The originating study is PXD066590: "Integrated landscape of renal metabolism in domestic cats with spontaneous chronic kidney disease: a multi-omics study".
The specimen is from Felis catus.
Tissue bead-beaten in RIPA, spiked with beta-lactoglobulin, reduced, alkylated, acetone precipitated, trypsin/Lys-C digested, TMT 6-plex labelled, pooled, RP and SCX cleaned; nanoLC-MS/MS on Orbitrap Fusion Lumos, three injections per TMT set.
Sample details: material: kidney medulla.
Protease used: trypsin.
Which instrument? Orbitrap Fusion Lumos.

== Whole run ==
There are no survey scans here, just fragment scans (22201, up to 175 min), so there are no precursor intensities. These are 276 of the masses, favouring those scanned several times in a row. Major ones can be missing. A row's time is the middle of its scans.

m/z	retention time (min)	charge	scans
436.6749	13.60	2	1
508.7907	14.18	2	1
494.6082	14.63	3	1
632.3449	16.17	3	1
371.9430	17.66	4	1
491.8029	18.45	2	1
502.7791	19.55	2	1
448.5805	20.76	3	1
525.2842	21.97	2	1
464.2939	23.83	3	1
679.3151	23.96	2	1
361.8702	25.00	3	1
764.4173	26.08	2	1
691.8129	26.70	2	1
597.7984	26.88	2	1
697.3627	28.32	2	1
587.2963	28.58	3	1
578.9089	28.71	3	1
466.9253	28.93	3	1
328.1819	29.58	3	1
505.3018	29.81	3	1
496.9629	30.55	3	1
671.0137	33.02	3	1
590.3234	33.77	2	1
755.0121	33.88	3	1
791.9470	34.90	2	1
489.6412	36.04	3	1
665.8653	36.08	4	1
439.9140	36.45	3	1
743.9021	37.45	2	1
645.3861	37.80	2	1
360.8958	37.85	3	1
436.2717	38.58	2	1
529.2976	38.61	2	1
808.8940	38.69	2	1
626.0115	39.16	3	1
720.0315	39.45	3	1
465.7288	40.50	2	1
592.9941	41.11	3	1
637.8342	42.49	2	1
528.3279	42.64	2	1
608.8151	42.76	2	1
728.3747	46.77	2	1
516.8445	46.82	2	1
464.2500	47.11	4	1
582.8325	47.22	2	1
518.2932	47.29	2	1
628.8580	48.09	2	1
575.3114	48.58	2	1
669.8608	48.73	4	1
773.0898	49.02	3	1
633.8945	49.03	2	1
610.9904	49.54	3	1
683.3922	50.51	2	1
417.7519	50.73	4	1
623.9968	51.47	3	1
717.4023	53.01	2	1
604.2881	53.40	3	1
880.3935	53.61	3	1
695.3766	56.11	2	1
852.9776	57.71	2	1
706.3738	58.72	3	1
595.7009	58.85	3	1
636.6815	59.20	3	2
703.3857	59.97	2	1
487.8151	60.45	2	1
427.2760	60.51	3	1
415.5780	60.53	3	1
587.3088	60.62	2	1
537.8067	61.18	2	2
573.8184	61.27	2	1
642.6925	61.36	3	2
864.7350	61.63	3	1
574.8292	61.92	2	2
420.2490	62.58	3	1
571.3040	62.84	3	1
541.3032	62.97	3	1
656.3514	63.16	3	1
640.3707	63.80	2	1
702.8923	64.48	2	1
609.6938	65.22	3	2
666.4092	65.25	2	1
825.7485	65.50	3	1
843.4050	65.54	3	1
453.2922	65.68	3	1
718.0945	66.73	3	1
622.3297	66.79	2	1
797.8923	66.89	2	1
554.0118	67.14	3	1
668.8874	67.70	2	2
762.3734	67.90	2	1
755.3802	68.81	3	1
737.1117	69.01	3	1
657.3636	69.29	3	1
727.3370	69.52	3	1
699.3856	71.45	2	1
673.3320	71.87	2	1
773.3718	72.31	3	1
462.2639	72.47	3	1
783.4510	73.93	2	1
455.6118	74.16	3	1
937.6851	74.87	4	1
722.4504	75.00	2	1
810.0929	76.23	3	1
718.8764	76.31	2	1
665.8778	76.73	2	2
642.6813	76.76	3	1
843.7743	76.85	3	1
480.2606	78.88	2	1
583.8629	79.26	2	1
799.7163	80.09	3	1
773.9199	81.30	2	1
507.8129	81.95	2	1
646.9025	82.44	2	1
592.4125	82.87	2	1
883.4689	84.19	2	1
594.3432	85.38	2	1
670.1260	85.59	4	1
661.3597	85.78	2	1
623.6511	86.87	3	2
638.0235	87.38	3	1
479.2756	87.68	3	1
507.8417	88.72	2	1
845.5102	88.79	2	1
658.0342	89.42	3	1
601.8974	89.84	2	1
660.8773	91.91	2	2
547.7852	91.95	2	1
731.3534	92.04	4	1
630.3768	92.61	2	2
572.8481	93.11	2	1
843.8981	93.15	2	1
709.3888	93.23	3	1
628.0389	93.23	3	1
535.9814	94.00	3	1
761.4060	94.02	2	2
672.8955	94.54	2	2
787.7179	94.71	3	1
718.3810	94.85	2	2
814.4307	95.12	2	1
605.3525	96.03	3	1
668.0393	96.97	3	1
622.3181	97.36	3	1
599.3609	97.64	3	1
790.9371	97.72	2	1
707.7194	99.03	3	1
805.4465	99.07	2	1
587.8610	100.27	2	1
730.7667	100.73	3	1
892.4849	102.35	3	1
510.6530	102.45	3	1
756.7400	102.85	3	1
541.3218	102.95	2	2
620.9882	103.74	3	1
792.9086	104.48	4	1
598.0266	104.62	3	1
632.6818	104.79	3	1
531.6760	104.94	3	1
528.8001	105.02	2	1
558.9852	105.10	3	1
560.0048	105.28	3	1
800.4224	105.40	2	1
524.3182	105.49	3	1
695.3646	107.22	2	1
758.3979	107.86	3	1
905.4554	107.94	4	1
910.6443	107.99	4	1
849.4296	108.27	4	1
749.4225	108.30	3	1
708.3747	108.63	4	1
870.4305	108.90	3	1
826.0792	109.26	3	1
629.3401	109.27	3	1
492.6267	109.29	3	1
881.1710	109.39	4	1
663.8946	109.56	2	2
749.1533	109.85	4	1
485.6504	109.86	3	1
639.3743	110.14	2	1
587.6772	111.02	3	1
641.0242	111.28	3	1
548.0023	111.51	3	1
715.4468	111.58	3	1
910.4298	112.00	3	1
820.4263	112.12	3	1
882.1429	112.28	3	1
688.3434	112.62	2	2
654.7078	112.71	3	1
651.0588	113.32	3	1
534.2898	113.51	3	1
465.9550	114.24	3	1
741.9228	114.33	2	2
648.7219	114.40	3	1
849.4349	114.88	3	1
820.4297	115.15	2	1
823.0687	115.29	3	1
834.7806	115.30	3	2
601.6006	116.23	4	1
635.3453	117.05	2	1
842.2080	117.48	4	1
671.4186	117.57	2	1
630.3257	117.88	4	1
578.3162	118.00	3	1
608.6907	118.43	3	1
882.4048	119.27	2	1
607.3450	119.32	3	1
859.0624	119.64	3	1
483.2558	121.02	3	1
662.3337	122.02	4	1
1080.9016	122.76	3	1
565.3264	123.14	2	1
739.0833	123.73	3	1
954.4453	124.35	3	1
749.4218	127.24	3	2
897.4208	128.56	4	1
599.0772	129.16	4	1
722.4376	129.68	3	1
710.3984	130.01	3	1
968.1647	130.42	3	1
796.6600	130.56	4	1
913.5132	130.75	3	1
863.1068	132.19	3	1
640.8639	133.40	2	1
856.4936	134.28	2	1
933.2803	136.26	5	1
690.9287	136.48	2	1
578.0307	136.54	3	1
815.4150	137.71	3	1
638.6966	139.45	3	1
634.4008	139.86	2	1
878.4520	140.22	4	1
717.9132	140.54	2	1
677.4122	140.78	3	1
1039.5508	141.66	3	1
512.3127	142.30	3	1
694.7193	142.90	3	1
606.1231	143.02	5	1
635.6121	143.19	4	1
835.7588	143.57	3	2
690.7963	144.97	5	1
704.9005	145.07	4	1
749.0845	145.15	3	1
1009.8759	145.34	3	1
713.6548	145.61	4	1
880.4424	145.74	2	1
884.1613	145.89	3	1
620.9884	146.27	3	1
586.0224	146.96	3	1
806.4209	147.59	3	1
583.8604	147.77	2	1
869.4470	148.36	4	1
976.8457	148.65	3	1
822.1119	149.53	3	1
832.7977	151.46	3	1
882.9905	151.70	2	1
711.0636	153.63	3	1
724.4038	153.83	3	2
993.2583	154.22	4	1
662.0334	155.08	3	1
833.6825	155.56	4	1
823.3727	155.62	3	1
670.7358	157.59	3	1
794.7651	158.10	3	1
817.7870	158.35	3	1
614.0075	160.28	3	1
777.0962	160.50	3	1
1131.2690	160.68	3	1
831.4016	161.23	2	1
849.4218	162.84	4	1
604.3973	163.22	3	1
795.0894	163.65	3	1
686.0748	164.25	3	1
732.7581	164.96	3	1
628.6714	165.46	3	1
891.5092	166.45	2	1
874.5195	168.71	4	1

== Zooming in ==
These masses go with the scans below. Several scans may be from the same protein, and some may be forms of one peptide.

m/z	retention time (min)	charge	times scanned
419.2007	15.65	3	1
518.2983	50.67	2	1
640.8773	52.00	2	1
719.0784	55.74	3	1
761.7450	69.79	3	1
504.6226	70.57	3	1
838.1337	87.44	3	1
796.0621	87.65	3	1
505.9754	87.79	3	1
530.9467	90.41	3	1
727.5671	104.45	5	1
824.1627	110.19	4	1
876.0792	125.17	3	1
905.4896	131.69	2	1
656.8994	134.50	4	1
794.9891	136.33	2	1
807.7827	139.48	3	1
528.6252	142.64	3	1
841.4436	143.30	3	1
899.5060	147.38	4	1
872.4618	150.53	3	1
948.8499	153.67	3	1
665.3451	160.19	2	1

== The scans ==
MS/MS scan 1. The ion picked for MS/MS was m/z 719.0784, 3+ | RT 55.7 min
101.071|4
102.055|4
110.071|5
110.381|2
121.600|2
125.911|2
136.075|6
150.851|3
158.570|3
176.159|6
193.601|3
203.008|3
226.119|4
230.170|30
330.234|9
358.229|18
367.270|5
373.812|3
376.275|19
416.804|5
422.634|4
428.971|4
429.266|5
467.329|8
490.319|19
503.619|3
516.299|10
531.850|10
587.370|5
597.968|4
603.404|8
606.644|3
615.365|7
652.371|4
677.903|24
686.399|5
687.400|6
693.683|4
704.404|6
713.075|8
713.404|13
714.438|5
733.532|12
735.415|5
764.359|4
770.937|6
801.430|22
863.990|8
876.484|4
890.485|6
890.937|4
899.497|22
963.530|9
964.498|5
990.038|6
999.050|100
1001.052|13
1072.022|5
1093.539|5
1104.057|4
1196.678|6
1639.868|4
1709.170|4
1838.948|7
ID: [TMT6plex]-QASVADYEETVK[TMT6plex]K[TMT6plex]
Confidence in the match: confident
From: aldehyde dehydrogenase (NAD(+)) (ALDH7A1, A0ABI7ZXA3)
Interpreted peaks:
376.275,y1+
733.532,y2+
367.270,y2++
416.804,y3++
467.329,y4++
531.850,y5++
677.903,y7++
735.415,y8++
770.937,y9++
863.990,y11++
899.497,y12++
358.229,b1+
429.266,b2+
516.299,b3+
615.365,b4+
686.399,b5+
801.430,b6+
964.498,b7+
1093.539,b8+
890.485,b12++
587.370,y6-H2O++
330.234,a1+
713.075,parent-H2O+++
713.404,parent-NH3+++
101.071,Q immonium
102.055,E immonium
136.075,Y immonium
230.170,intact tag

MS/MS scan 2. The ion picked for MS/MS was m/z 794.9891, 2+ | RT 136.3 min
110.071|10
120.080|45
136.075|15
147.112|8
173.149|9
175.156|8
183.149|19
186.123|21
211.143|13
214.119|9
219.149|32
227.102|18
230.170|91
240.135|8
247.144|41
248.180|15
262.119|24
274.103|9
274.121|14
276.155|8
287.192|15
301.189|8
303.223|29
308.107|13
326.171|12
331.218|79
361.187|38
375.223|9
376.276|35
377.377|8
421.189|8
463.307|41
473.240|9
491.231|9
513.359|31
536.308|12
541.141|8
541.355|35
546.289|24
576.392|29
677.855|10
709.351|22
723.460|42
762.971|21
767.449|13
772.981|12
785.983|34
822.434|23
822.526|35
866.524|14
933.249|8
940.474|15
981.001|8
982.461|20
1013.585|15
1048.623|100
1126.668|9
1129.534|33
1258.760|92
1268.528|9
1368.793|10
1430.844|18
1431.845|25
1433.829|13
ID: [TMT6plex]-TPLPEVFLSK[TMT6plex]
Confidence in the match: confident
From: Vitamin D-binding protein (GC, A0ABI7XRM3)
Interpreted peaks:
376.276,y1+
463.307,y2+
576.392,y3+
723.460,y4+
822.526,y5+
1048.623,y7+
1258.760,y9+
331.218,b1+
541.355,b3+
767.449,b5+
866.524,b6+
1013.585,b7+
1126.668,b8+
303.223,a1+
513.359,a3+
785.983,parent-H2O++
183.149,internal PL-CO
211.143,internal PL
219.149,internal VF-CO
227.102,internal PE
247.144,internal VF
326.171,internal PEV
473.240,internal PEVF
536.308,internal PLPEV
120.080,F immonium
230.170,intact tag

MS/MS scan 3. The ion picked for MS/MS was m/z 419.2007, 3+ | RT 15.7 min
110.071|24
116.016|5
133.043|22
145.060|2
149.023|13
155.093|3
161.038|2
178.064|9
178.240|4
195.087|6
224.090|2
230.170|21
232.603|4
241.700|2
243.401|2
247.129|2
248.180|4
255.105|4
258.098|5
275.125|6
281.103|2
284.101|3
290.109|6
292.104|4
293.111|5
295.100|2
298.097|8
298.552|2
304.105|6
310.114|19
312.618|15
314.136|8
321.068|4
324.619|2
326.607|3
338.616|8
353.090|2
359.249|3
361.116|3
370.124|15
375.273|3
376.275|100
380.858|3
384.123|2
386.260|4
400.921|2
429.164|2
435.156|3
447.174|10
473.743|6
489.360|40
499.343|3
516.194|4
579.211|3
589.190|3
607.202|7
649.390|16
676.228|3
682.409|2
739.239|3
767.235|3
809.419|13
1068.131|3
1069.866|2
ID: DGHHC[Carbamidomethyl]C[Carbamidomethyl]LK[TMT6plex]
Confidence in the match: confident
From: LIM zinc-binding domain-containing protein (FHL1, A0ABI7WN21)
Interpreted peaks:
376.275,y1+
489.360,y2+
649.390,y3+
809.419,y4+
473.743,y5++
380.858,y7+++
310.114,b3+
447.174,b4+
224.090,b4++
607.202,b5+
304.105,b5++
767.235,b6+
384.123,b6++
359.249,y1-NH3+
292.104,b3-H2O+
429.164,b4-H2O+
589.190,b5-H2O+
295.100,b5-H2O++
145.060,a2+
579.211,a5+
739.239,a6+
195.087,internal GH
247.129,internal HH-CO
275.125,internal HH
298.097,internal HC[Carbamidomethyl]
321.068,internal C[Carbamidomethyl]C[Carbamidomethyl]
435.156,internal HHC[Carbamidomethyl]
110.071,H immonium
133.043,C(cam) immonium
230.170,intact tag

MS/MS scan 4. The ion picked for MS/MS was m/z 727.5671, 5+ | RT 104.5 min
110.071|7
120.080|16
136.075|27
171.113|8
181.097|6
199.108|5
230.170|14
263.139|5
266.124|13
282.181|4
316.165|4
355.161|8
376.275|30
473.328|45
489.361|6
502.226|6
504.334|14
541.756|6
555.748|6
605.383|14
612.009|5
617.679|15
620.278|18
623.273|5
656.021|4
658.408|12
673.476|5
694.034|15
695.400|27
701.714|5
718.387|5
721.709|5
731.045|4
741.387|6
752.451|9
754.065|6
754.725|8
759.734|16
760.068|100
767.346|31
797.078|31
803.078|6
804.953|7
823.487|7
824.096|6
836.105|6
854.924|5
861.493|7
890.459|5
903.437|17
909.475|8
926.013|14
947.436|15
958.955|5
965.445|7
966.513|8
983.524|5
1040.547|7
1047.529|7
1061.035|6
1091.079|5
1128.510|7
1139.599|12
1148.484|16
ID: HQPQEFPTYVEPTNDEIC[Carbamidomethyl]EAFRK[TMT6plex]DPK[TMT6plex]
Confidence in the match: confident
From: Vitamin D-binding protein (GC, A0ABI7XRM3)
Interpreted peaks:
376.275,y1+
473.328,y2+
804.953,y9++
861.493,y10++
926.013,y11++
617.679,y11+++
983.524,y12++
656.021,y12+++
1040.547,y13++
694.034,y13+++
1091.079,y14++
1139.599,y15++
760.068,y15+++
803.078,y16+++
836.105,y17+++
890.459,y18+++
266.124,b2+
620.278,b5+
767.346,b6+
965.445,b8+
1128.510,b9+
947.436,b8-H2O+
555.748,b9-H2O++
171.113,internal PT-CO
181.097,internal PT-H2O
199.108,internal PT
263.139,internal YV
355.161,internal PQE
502.226,internal PQEF
110.071,H immonium
120.080,F immonium
136.075,Y immonium
230.170,intact tag

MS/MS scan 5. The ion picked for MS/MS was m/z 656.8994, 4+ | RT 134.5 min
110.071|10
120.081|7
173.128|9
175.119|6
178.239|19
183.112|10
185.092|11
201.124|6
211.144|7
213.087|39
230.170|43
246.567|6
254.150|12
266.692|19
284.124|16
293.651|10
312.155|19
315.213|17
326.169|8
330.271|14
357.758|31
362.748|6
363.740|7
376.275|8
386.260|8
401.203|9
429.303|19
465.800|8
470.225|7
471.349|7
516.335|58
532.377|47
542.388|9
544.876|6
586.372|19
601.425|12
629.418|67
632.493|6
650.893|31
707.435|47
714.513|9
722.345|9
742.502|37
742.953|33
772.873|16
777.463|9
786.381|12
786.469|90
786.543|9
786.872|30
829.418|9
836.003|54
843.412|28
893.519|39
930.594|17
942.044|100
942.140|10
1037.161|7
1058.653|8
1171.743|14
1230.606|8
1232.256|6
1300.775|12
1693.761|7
ID: LSAK[TMT6plex]LPDVSALELQGLIDK[TMT6plex]R
Confidence in the match: confident
From: Vitamin D-binding protein (GC, A0ABI7XRM3)
Interpreted peaks:
175.119,y1+
532.377,y2+
266.692,y2++
930.594,y6+
465.800,y6++
1058.653,y7+
1171.743,y8+
586.372,y8++
1300.775,y9+
650.893,y9++
707.435,y10++
742.953,y11++
786.469,y12++
836.003,y13++
893.519,y14++
942.044,y15++
201.124,b2+
629.418,b4+
315.213,b4++
742.502,b5+
777.463,y12-H2O++
183.112,b2-H2O+
254.150,b3-H2O+
362.748,b5-H2O++
173.128,a2+
601.425,a4+
185.092,internal PD-CO
211.144,internal LP
213.087,internal PD
312.155,internal PDV
326.169,internal LPD
401.203,internal SALE
429.303,internal AK[TMT6plex]
470.225,internal PDVSA
471.349,internal K[TMT6plex]L
516.335,internal SAK[TMT6plex]
542.388,internal AK[TMT6plex]L
230.170,intact tag

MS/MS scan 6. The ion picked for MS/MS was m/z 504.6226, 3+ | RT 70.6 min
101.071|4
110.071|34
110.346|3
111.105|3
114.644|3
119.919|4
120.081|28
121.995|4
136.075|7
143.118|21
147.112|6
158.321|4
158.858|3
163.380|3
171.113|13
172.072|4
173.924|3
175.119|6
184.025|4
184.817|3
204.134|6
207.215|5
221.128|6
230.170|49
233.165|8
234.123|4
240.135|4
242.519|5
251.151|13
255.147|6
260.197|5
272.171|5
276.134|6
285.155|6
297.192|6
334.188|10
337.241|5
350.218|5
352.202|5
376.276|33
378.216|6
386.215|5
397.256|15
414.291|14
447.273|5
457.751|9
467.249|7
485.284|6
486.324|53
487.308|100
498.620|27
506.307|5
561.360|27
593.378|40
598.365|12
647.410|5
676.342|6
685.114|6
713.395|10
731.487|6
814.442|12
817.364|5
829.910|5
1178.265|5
ID: [TMT6plex]-ALFHTDLVNPR
Confidence in the match: confident
From: Nidogen 2 (NID2, A0ABI7WFQ2)
Interpreted peaks:
175.119,y1+
272.171,y2+
386.215,y3+
485.284,y4+
598.365,y5+
713.395,y6+
814.442,y7+
414.291,b2+
561.360,b3+
457.751,b6++
255.147,y2-NH3+
467.249,y8-H2O++
498.620,parent-H2O+++
110.071,H immonium
120.081,F immonium
230.170,intact tag

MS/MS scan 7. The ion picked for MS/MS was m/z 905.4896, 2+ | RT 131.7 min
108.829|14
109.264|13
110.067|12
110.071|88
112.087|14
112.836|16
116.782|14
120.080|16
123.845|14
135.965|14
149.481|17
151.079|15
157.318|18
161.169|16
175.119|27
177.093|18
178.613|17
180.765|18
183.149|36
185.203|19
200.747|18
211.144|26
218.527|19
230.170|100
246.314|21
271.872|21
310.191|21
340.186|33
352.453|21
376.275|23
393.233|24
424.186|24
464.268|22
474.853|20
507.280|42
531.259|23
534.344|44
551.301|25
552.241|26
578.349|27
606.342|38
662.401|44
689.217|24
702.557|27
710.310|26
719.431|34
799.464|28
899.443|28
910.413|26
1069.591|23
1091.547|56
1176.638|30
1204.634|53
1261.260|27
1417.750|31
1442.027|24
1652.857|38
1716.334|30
ID: [TMT6plex]-YNVLGAETVISQMR
Confidence in the match: probable
From: Uncharacterized protein (HNRNPUL2, A0ABI7YLJ9)
Interpreted peaks:
175.119,y1+
1091.547,y10+
1204.634,y11+
1417.750,y13+
393.233,b1+
507.280,b2+
606.342,b3+
719.431,b4+
1176.638,b9+
578.349,a3+
112.087,R-NH3 immonium
230.170,intact tag

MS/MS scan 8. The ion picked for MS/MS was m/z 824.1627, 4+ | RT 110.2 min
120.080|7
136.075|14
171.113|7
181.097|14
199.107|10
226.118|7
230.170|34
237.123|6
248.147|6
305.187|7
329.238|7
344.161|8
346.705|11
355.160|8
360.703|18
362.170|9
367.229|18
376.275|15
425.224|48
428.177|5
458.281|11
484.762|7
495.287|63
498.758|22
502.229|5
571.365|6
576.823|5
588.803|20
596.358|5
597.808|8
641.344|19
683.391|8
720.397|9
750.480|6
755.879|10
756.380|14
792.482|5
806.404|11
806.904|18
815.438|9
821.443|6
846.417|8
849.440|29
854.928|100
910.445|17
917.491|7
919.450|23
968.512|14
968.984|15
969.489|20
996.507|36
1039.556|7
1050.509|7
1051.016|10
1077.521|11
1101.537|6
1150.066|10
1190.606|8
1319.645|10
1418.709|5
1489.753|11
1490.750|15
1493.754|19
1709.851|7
ID: [TMT6plex]-HQPQEFPTYVEPTNDEIC[Carbamidomethyl]EAFRK[TMT6plex]
Confidence in the match: confident
From: Vitamin D-binding protein (GC, A0ABI7XRM3)
Interpreted peaks:
376.275,y1+
750.480,y4+
1039.556,y6+
576.823,y7++
641.344,y8++
755.879,y10++
806.404,y11++
854.928,y12++
919.450,y13++
968.984,y14++
1050.509,y15++
367.229,b1+
495.287,b2+
248.147,b2++
720.397,b4+
360.703,b4++
849.440,b5+
425.224,b5++
996.507,b6+
498.758,b6++
597.808,b8++
846.417,y12-NH3++
910.445,y13-H2O++
588.803,b8-H2O++
821.443,a5+
968.512,a6+
171.113,internal PT-CO
181.097,internal PT-H2O
199.107,internal PT
226.118,internal QP
344.161,internal PTY-H2O
355.160,internal PQE
362.170,internal PTY
428.177,internal PTND
502.229,internal PQEF
120.080,F immonium
136.075,Y immonium
230.170,intact tag
756.380,y10++ iso1
806.904,y11++ iso1
969.489,y14++ iso1
1051.016,y15++ iso1
Likely co-fragmented peptide: [TMT6plex]-VELC[Carbamidomethyl]SFSGYK[TMT6plex]/2 at m/z 824.44, with b2+ 458.281, b3+ 571.365, y3+ 596.358, y4+ 683.391, y6+ 917.491, y7+ 1077.521, y8+ 1190.606, y9+ 1319.645

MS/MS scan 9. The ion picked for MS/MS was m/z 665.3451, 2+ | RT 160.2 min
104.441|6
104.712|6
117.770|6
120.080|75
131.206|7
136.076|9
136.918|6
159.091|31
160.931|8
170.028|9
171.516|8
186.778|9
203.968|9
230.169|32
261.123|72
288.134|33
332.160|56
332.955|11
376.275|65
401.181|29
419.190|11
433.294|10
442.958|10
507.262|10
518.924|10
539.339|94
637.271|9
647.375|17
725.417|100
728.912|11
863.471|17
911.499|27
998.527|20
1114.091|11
ID: [Acetyl]-AFASWWYK[TMT6plex]
Confidence in the match: confident
From: Calpastatin (CAST, A0ABI7WUT0)
Interpreted peaks:
376.275,y1+
539.339,y2+
725.417,y3+
911.499,y4+
998.527,y5+
261.123,b2+
332.160,b3+
419.190,b4+
401.181,b4-H2O+
120.080,F immonium
136.076,Y immonium
159.091,W immonium
230.169,intact tag

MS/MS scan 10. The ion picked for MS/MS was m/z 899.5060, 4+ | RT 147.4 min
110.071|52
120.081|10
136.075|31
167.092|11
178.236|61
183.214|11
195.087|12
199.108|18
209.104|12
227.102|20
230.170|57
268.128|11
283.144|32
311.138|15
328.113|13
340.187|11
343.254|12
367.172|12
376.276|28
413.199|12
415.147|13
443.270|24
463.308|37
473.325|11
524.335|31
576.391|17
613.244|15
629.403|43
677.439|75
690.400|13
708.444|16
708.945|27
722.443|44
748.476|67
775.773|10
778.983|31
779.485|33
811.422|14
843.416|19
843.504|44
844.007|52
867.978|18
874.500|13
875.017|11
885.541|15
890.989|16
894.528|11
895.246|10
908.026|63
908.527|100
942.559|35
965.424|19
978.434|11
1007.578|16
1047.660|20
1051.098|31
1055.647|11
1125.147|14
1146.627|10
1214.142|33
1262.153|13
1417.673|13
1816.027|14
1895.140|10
ID: [TMT6plex]-LAEFK[TMT6plex]PLWIEEPTSPDDILGHATISK[TMT6plex]
Confidence in the match: confident
From: L-fuconate dehydratase (ENOSF1, A0ABI7WES6)
Interpreted peaks:
376.276,y1+
463.308,y2+
576.391,y3+
677.439,y4+
748.476,y5+
885.541,y6+
443.270,y6++
942.559,y7+
1055.647,y8+
890.989,y15++
343.254,b1+
690.400,b4+
1047.660,b5+
524.335,b5++
629.403,b7++
722.443,b8++
778.983,b9++
843.504,b10++
908.026,b11++
1214.142,b17++
895.246,parent-NH3++++
167.092,internal GH-CO
195.087,internal GH
199.108,internal PT
209.104,internal HA
227.102,internal EP
328.113,internal PDD
367.172,internal GHAT
415.147,internal SPDD
613.244,internal PTSPDD
110.071,H immonium
120.081,F immonium
230.170,intact tag
779.485,b9++ iso1
844.007,b10++ iso1
908.527,b11++ iso1

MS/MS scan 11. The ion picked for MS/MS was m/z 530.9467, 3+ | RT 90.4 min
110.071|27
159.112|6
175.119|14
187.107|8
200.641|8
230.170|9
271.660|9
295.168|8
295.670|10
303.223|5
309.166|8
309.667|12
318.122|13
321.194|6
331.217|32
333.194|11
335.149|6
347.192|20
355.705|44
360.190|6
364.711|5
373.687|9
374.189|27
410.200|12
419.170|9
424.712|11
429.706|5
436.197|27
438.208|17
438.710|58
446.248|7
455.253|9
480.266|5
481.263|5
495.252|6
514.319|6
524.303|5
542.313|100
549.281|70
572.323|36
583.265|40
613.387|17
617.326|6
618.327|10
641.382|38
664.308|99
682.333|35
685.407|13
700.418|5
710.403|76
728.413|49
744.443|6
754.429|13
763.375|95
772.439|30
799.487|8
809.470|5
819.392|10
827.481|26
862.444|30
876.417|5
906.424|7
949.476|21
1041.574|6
ID: [TMT6plex]-VGADLSHVFC[Carbamidomethyl]TR
Confidence in the match: probable
From: ATP-dependent (S)-NAD(P)H-hydrate dehydratase (CARKD, A0ABI7WHA6)
Interpreted peaks:
175.119,y1+
436.197,y3+
583.265,y4+
682.333,y5+
819.392,y6+
410.200,y6++
906.424,y7+
572.323,b4+
685.407,b5+
772.439,b6+
455.253,b7++
419.170,y3-NH3+
754.429,b6-H2O+
446.248,b7-H2O++
744.443,a6+
110.071,H immonium
230.170,intact tag

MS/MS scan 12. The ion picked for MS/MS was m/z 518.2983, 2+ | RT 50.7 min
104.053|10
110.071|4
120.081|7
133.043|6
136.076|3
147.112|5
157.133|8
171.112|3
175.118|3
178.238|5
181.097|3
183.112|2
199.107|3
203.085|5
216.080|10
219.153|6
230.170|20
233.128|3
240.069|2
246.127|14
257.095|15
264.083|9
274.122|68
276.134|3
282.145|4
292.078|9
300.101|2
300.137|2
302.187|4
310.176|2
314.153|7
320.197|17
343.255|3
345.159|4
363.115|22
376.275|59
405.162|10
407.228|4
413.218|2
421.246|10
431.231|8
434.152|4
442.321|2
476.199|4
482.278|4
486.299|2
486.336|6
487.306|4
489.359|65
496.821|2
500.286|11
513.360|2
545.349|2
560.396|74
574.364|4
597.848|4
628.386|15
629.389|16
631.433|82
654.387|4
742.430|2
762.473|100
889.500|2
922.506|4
ID: LC[Carbamidomethyl]MAALK[TMT6plex]
Confidence in the match: confident
From: Vitamin D-binding protein (GC, A0ABI7XRM3)
Interpreted peaks:
376.275,y1+
489.359,y2+
560.396,y3+
631.433,y4+
762.473,y5+
922.506,y6+
274.122,b2+
405.162,b3+
476.199,b4+
246.127,a2+
203.085,internal MA
264.083,internal C[Carbamidomethyl]M-CO
292.078,internal C[Carbamidomethyl]M
363.115,internal C[Carbamidomethyl]MA
434.152,internal C[Carbamidomethyl]MAA
104.053,M immonium
133.043,C(cam) immonium
230.170,intact tag

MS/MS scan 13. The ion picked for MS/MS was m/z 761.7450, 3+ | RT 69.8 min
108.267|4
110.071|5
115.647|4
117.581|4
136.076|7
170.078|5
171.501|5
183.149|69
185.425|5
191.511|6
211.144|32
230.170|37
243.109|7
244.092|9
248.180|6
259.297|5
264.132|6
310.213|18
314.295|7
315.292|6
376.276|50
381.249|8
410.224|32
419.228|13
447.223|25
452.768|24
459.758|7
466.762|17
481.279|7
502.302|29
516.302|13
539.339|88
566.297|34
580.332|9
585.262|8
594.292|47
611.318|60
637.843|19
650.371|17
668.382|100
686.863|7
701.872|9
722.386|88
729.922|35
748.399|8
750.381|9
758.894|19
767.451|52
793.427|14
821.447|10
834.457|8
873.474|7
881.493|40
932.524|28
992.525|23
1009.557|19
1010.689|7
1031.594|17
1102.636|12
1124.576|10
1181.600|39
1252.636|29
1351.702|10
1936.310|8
ID: GC[Carbamidomethyl]FK[TMT6plex]PIVAGDQNVEYK[TMT6plex]
Confidence in the match: confident
From: LIM zinc-binding domain-containing protein (FHL1, A0ABI7WN21)
Interpreted peaks:
376.276,y1+
539.339,y2+
668.382,y3+
767.451,y4+
881.493,y5+
1009.557,y6+
1124.576,y7+
1181.600,y8+
1252.636,y9+
1351.702,y10+
722.386,b4+
410.224,b5++
932.524,b6+
466.762,b6++
1031.594,b7+
516.302,b7++
1102.636,b8+
580.332,b9++
637.843,b10++
701.872,b11++
758.894,b12++
650.371,y3-H2O+
992.525,y6-NH3+
750.381,b12-NH3++
183.149,internal PI-CO
211.144,internal PI
243.109,internal QN
244.092,internal DQ
310.213,internal PIV
381.249,internal PIVA
136.076,Y immonium
230.170,intact tag

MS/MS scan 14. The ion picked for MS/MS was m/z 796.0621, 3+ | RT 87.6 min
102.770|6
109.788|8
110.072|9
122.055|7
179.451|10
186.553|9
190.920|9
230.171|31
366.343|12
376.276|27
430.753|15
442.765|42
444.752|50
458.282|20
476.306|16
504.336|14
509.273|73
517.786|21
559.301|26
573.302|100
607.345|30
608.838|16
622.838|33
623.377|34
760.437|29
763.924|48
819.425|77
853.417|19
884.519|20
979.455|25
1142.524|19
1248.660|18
ID: [TMT6plex]-FVFHQEQVYC[Carbamidomethyl]PDC[Carbamidomethyl]AK[TMT6plex]
Confidence in the match: confident
From: LIM zinc-binding domain-containing protein (FHL1, A0ABI7WN21)
Interpreted peaks:
376.276,y1+
607.345,y3+
819.425,y5+
979.455,y6+
1142.524,y7+
476.306,b2+
623.377,b3+
760.437,b4+
444.752,b5++
509.273,b6++
573.302,b7++
622.838,b8++
110.072,H immonium
230.171,intact tag

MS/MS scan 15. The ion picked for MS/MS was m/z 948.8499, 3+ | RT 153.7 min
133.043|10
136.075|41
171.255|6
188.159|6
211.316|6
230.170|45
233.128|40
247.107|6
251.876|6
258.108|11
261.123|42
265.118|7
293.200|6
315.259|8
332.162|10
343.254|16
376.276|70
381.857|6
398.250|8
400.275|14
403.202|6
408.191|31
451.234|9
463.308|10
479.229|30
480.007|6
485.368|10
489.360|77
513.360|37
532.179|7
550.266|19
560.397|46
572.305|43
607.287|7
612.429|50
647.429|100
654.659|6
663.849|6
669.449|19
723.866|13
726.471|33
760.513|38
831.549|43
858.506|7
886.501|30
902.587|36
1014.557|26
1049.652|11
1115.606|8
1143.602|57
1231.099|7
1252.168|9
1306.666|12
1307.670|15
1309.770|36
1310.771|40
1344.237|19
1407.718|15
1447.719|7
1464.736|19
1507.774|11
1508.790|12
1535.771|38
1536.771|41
ID: [TMT6plex]-IGIVGGC[Carbamidomethyl]QEYTGAPYFAAISALK[TMT6plex]
Confidence in the match: confident
From: ATP-dependent (S)-NAD(P)H-hydrate dehydratase (CARKD, A0ABI7WHA6)
Interpreted peaks:
376.276,y1+
489.360,y2+
560.397,y3+
647.429,y4+
760.513,y5+
831.549,y6+
902.587,y7+
1049.652,y8+
1309.770,y10+
343.254,b1+
400.275,b2+
513.360,b3+
612.429,b4+
669.449,b5+
726.471,b6+
886.501,b7+
1014.557,b8+
1143.602,b9+
1306.666,b10+
1407.718,b11+
1464.736,b12+
1535.771,b13+
1447.719,b12-NH3+
315.259,a1+
485.368,a3+
858.506,a7+
1115.606,a9+
1507.774,a13+
233.128,internal PY-CO
247.107,internal YT-H2O
258.108,internal QE
261.123,internal PY
265.118,internal YT
332.162,internal APY
408.191,internal PYF
479.229,internal APYF
550.266,internal PYFAA
133.043,C(cam) immonium
136.075,Y immonium
230.170,intact tag
1307.670,b10+ iso1
1310.771,y10+ iso1
1508.790,a13+ iso1
1536.771,b13+ iso1

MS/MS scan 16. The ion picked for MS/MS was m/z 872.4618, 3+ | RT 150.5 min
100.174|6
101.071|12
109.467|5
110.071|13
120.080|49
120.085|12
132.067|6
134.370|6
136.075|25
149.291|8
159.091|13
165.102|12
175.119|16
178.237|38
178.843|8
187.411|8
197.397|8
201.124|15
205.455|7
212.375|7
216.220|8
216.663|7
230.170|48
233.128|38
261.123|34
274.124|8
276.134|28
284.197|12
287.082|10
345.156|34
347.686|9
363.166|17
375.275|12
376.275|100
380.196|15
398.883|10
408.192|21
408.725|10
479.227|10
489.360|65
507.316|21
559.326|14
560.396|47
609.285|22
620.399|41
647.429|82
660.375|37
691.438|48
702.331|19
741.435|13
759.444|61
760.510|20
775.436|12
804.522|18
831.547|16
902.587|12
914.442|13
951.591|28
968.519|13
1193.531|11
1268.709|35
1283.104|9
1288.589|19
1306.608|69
Compared with scan 15, the neutral mass is about 229.16 Da lighter. Recurring here: scan 15's y1+, y2+, y3+, y4+, y5+, y6+ and y7+. Moved by the same mass: that scan's b3+ to 284.197, b9+ to 914.442, b13+ to 1306.608.
ID: IGIVGGC[Carbamidomethyl]QEYTGAPYFAAISALK[TMT6plex]
Confidence in the match: probable
From: ATP-dependent (S)-NAD(P)H-hydrate dehydratase (CARKD, A0ABI7WHA6)
Interpreted peaks:
376.275,y1+
489.360,y2+
560.396,y3+
647.429,y4+
760.510,y5+
831.547,y6+
902.587,y7+
284.197,b3+
914.442,b9+
1306.608,b13+
1288.589,b13-H2O+
408.192,internal PYF
479.227,internal APYF
101.071,Q immonium
120.080,F immonium
136.075,Y immonium
230.170,intact tag

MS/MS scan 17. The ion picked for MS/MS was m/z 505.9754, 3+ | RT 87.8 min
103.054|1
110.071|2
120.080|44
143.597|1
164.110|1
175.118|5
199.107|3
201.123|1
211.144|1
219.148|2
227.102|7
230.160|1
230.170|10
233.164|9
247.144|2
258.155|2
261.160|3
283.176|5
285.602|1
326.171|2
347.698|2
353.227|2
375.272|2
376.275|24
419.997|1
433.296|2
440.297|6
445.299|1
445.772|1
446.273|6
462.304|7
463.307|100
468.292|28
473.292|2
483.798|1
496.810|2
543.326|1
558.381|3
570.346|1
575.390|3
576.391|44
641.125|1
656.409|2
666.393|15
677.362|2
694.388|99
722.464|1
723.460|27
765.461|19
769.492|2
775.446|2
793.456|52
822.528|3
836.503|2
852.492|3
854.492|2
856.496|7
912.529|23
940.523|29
Against scan 2, this peptide measures about 73.06 Da lighter. Shared peaks include scan 2's y1+, y2+, y3+, y4+ and y5+. Moved by the same mass: scan 2's b1+ to 258.155 (b2+ here), b3+ to 468.292 (b4+ here), b5+ to 694.388 (b6+ here), b6+ to 793.456 (b7+ here), b7+ to 940.523 (b8+ here).
ID: RTPLPEVFLSK[TMT6plex]
Confidence in the match: confident
From: Vitamin D-binding protein (GC, A0ABI7XRM3)
Interpreted peaks:
376.275,y1+
463.307,y2+
576.391,y3+
723.460,y4+
822.528,y5+
258.155,b2+
468.292,b4+
283.176,b5++
694.388,b6+
347.698,b6++
793.456,b7+
940.523,b8+
445.299,y2-H2O+
558.381,y3-H2O+
353.227,y4-H2O++
677.362,b6-NH3+
775.446,b7-H2O+
230.160,a2+
440.297,a4+
666.393,a6+
765.461,a7+
912.529,a8+
199.107,internal TP
201.123,internal LS
211.144,internal PL
219.148,internal VF-CO
227.102,internal PE
233.164,internal FL-CO
247.144,internal VF
261.160,internal FL
326.171,internal PEV
120.080,F immonium
230.170,intact tag

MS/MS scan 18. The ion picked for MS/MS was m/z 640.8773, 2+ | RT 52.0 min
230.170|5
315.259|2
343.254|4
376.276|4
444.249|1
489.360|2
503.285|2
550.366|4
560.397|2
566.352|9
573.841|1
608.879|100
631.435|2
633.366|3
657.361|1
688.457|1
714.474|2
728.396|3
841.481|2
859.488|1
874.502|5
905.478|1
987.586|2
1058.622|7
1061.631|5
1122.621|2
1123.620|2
Compared with scan 12, the neutral mass is about 245.16 Da heavier. The peaks in common include that scan's y1+, y2+, y3+ and y4+.
ID: [TMT6plex]-LC[Carbamidomethyl]M[Oxidation]AALK[TMT6plex]
Confidence in the match: probable
From: Vitamin D-binding protein (GC, A0ABI7XRM3)
Interpreted peaks:
376.276,y1+
489.360,y2+
560.397,y3+
631.435,y4+
343.254,b1+
503.285,b2+
905.478,b6+
714.474,y5-CH4SO+
874.502,y6-CH4SO+
657.361,b4-CH4SO+
728.396,b5-CH4SO+
841.481,b6-CH4SO+
315.259,a1+
608.879,parent-CH4SO++
230.170,intact tag

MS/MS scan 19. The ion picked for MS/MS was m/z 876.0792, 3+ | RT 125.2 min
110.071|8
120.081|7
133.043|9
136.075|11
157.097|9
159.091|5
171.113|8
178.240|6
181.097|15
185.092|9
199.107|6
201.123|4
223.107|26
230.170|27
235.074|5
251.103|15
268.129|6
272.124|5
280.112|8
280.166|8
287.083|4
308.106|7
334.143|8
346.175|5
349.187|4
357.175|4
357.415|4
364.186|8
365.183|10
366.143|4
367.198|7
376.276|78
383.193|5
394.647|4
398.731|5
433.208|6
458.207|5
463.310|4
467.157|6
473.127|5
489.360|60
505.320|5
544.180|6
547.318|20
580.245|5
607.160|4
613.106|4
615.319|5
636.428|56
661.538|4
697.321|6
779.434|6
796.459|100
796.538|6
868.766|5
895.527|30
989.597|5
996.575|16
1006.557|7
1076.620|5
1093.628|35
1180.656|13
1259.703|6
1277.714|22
ID: SYLSM[Oxidation]VGSC[Carbamidomethyl]C[Carbamidomethyl]TSPSPTVC[Carbamidomethyl]FLK[TMT6plex]
Confidence in the match: confident
From: Vitamin D-binding protein (GC, A0ABI7XRM3)
Interpreted peaks:
376.276,y1+
489.360,y2+
636.428,y3+
796.459,y4+
398.731,y4++
895.527,y5+
996.575,y6+
1093.628,y7+
547.318,y7++
1180.656,y8+
1277.714,y9+
251.103,b2+
364.186,b3+
697.321,b6+
779.434,y4-NH3+
1259.703,y9-H2O+
346.175,b3-H2O+
433.208,b4-H2O+
580.245,b5-H2O+
223.107,a2+
157.097,internal VG
171.113,internal PT-CO
181.097,internal PT-H2O
185.092,internal SP
199.107,internal PT
201.123,internal LS
235.074,internal SM[Oxidation]
272.124,internal SPS
280.112,internal C[Carbamidomethyl]F-CO
308.106,internal C[Carbamidomethyl]F
334.143,internal SM[Oxidation]V
383.193,internal PSPT
458.207,internal PTVC[Carbamidomethyl]
120.081,F immonium
133.043,C(cam) immonium
136.075,Y immonium
230.170,intact tag

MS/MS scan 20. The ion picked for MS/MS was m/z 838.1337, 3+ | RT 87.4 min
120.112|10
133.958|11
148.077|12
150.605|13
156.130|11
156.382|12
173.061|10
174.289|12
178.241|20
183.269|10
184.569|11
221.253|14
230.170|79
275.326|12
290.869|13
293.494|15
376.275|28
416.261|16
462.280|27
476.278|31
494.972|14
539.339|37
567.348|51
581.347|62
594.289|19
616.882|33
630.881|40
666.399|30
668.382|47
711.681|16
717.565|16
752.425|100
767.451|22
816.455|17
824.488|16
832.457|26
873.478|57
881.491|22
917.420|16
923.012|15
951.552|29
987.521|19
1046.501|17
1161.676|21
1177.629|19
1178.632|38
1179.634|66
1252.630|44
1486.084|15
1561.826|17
Compared with scan 13, the neutral mass is about 229.17 Da heavier. Recurring here: that scan's y1+, y2+, y3+, y4+, y5+ and y9+. Moved by the same mass, divided by the ion's charge: that scan's b4+ to 951.552, b6+ to 1161.676, b6++ to 581.347, b7++ to 630.881, b10++ to 752.425.
ID: [TMT6plex]-GC[Carbamidomethyl]FK[TMT6plex]PIVAGDQNVEYK[TMT6plex]
Confidence in the match: confident
From: LIM zinc-binding domain-containing protein (FHL1, A0ABI7WN21)
Interpreted peaks:
376.275,y1+
539.339,y2+
668.382,y3+
767.451,y4+
881.491,y5+
1252.630,y9+
1561.826,y12+
594.289,b3+
951.552,b4+
476.278,b4++
1161.676,b6+
581.347,b6++
630.881,b7++
666.399,b8++
752.425,b10++
816.455,b11++
873.478,b12++
923.012,b13++
987.521,b14++
832.457,parent-NH3+++
230.170,intact tag

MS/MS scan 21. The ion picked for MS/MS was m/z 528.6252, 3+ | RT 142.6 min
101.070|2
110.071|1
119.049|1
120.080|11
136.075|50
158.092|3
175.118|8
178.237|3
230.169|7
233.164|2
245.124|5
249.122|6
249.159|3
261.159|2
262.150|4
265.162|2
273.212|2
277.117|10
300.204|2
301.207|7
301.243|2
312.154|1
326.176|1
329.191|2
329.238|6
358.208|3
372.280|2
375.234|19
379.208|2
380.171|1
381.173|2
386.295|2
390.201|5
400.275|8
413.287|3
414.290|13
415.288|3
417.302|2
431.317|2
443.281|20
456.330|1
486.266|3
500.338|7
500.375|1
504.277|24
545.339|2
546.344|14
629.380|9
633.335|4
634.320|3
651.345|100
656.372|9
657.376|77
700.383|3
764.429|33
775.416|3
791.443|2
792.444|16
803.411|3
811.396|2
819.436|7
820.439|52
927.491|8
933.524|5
ID: [TMT6plex]-AIDQYIFELSR
Confidence in the match: confident
From: Vitamin D-binding protein (GC, A0ABI7XRM3)
Interpreted peaks:
175.118,y1+
262.150,y2+
375.234,y3+
504.277,y4+
651.345,y5+
326.176,y5++
764.429,y6+
927.491,y7+
301.207,b1+
414.290,b2+
657.376,b4+
820.439,b5+
933.524,b6+
158.092,y1-NH3+
245.124,y2-NH3+
358.208,y3-NH3+
486.266,y4-H2O+
633.335,y5-H2O+
634.320,y5-NH3+
803.411,b5-NH3+
273.212,a1+
386.295,a2+
629.380,a4+
792.444,a5+
233.164,internal IF-CO
249.122,internal FE-CO
261.159,internal IF
277.117,internal FE
390.201,internal IFE
101.070,Q immonium
120.080,F immonium
136.075,Y immonium
230.169,intact tag

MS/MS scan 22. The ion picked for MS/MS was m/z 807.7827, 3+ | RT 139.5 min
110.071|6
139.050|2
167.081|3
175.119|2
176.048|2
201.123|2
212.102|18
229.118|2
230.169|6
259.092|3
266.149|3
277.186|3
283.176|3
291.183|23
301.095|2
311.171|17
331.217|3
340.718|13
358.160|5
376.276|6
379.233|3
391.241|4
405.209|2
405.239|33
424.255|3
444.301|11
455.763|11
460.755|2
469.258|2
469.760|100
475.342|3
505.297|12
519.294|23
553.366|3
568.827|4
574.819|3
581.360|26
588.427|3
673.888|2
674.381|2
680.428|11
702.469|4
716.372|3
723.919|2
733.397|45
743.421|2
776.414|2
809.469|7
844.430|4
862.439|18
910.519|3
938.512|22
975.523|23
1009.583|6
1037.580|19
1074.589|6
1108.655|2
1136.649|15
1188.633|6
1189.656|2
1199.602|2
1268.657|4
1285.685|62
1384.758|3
ID: [TMT6plex]-TLHVEEVVPNVIEPSFGLGR
Confidence in the match: confident
From: Glycine--tRNA ligase (A0ABI7YAH7)
Interpreted peaks:
175.119,y1+
733.397,y7+
862.439,y8+
975.523,y9+
1074.589,y10+
1188.633,y11+
1285.685,y12+
1384.758,y13+
331.217,b1+
444.301,b2+
581.360,b3+
291.183,b3++
680.428,b4+
340.718,b4++
809.469,b5+
405.239,b5++
938.512,b6+
469.760,b6++
1037.580,b7+
519.294,b7++
1136.649,b8+
568.827,b8++
674.381,b10++
716.372,y7-NH3+
844.430,y8-H2O+
1268.657,y12-NH3+
460.755,b6-H2O++
553.366,a3+
910.519,a6+
1009.583,a7+
1108.655,a8+
201.123,internal VE-CO
212.102,internal PN
229.118,internal VE
259.092,internal EE
311.171,internal VPN
358.160,internal VEE
424.255,internal PNVI
110.071,H immonium
230.169,intact tag

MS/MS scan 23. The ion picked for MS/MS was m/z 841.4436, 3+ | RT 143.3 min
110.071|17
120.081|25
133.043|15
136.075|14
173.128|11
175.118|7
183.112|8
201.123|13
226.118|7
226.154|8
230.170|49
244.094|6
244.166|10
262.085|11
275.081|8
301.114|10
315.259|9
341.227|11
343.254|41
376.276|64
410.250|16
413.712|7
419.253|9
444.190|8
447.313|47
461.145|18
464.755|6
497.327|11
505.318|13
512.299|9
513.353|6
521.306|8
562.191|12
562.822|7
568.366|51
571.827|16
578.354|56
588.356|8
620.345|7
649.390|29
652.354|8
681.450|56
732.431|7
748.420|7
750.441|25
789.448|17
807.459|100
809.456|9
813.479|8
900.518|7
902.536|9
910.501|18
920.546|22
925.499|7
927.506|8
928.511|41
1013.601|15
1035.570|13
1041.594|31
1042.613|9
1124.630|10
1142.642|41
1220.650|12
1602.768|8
ID: [TMT6plex]-LPGAIC[Carbamidomethyl]SLTC[Carbamidomethyl]GGADIGTAMAK[TMT6plex]
Confidence in the match: confident
From: aldehyde dehydrogenase (NAD(+)) (ALDH7A1, A0ABI7ZXA3)
Interpreted peaks:
376.276,y1+
447.313,y2+
578.354,y3+
649.390,y4+
750.441,y5+
807.459,y6+
920.546,y7+
1035.570,y8+
1220.650,y11+
343.254,b1+
497.327,b3+
568.366,b4+
681.450,b5+
928.511,b7+
1041.594,b8+
1142.642,b9+
1602.768,b14+
732.431,y5-H2O+
789.448,y6-H2O+
902.536,y7-H2O+
910.501,b7-H2O+
1124.630,b9-H2O+
315.259,a1+
900.518,a7+
1013.601,a8+
173.128,internal SL-CO
183.112,internal SL-H2O
201.123,internal SL
226.118,internal PGA
244.094,internal GAD
262.085,internal TC[Carbamidomethyl]
275.081,internal C[Carbamidomethyl]GG
301.114,internal GGAD
133.043,C(cam) immonium
230.170,intact tag

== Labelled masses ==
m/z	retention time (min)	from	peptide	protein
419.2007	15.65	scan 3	DGHHC[Carbamidomethyl]C[Carbamidomethyl]LK[TMT6plex]	FHL1
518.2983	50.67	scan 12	LC[Carbamidomethyl]MAALK[TMT6plex]	Vitamin D-binding protein (A0ABI7XRM3)
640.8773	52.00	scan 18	[TMT6plex]-LC[Carbamidomethyl]M[Oxidation]AALK[TMT6plex]	Vitamin D-binding protein (A0ABI7XRM3)
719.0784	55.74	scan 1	[TMT6plex]-QASVADYEETVK[TMT6plex]K[TMT6plex]	ALDH7A1
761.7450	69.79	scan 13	GC[Carbamidomethyl]FK[TMT6plex]PIVAGDQNVEYK[TMT6plex]	FHL1
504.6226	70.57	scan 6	[TMT6plex]-ALFHTDLVNPR	NID2
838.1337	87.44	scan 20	[TMT6plex]-GC[Carbamidomethyl]FK[TMT6plex]PIVAGDQNVEYK[TMT6plex]	FHL1
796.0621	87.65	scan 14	[TMT6plex]-FVFHQEQVYC[Carbamidomethyl]PDC[Carbamidomethyl]AK[TMT6plex]	FHL1
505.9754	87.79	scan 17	RTPLPEVFLSK[TMT6plex]	Vitamin D-binding protein (A0ABI7XRM3)
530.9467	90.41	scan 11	[TMT6plex]-VGADLSHVFC[Carbamidomethyl]TR	CARKD
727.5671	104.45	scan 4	HQPQEFPTYVEPTNDEIC[Carbamidomethyl]EAFRK[TMT6plex]DPK[TMT6plex]	Vitamin D-binding protein (A0ABI7XRM3)
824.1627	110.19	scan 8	[TMT6plex]-HQPQEFPTYVEPTNDEIC[Carbamidomethyl]EAFRK[TMT6plex]	Vitamin D-binding protein (A0ABI7XRM3)
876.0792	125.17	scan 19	SYLSM[Oxidation]VGSC[Carbamidomethyl]C[Carbamidomethyl]TSPSPTVC[Carbamidomethyl]FLK[TMT6plex]	Vitamin D-binding protein (A0ABI7XRM3)
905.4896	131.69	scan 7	[TMT6plex]-YNVLGAETVISQMR	HNRNPUL2
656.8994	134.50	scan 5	LSAK[TMT6plex]LPDVSALELQGLIDK[TMT6plex]R	Vitamin D-binding protein (A0ABI7XRM3)
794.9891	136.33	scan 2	[TMT6plex]-TPLPEVFLSK[TMT6plex]	Vitamin D-binding protein (A0ABI7XRM3)
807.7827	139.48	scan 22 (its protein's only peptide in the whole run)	[TMT6plex]-TLHVEEVVPNVIEPSFGLGR	Glycine--tRNA ligase (A0ABI7YAH7) (rests on one peptide)
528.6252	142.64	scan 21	[TMT6plex]-AIDQYIFELSR	Vitamin D-binding protein (A0ABI7XRM3)
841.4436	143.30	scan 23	[TMT6plex]-LPGAIC[Carbamidomethyl]SLTC[Carbamidomethyl]GGADIGTAMAK[TMT6plex]	ALDH7A1
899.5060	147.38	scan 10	[TMT6plex]-LAEFK[TMT6plex]PLWIEEPTSPDDILGHATISK[TMT6plex]	ENOSF1
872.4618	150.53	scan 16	IGIVGGC[Carbamidomethyl]QEYTGAPYFAAISALK[TMT6plex]	CARKD
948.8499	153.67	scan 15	[TMT6plex]-IGIVGGC[Carbamidomethyl]QEYTGAPYFAAISALK[TMT6plex]	CARKD
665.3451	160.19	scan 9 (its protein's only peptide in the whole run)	[Acetyl]-AFASWWYK[TMT6plex]	CAST (rests on one peptide)

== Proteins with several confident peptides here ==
- Scans 1 and 23: 2 peptides of aldehyde dehydrogenase (NAD(+)) (ALDH7A1, A0ABI7ZXA3). These scans cover residues 157-169 and 318-338 of its 614 residues.
- Scans 2, 4, 5, 8, 12, 17, 18, 19 and 21: 8 peptides of Vitamin D-binding protein (GC, A0ABI7XRM3). These scans cover residues 121-153, 181-201, 342-363 and 426-445 of its 474 residues.
- Scans 3, 13, 14 and 20: 3 peptides of LIM zinc-binding domain-containing protein (FHL1, A0ABI7WN21). These scans cover residues 69-76, 149-164 and 310-324 of its 326 residues.
- Scans 11, 15 and 16: 2 peptides of ATP-dependent (S)-NAD(P)H-hydrate dehydratase (CARKD, A0ABI7WHA6). These scans cover residues 47-81 of its 318 residues.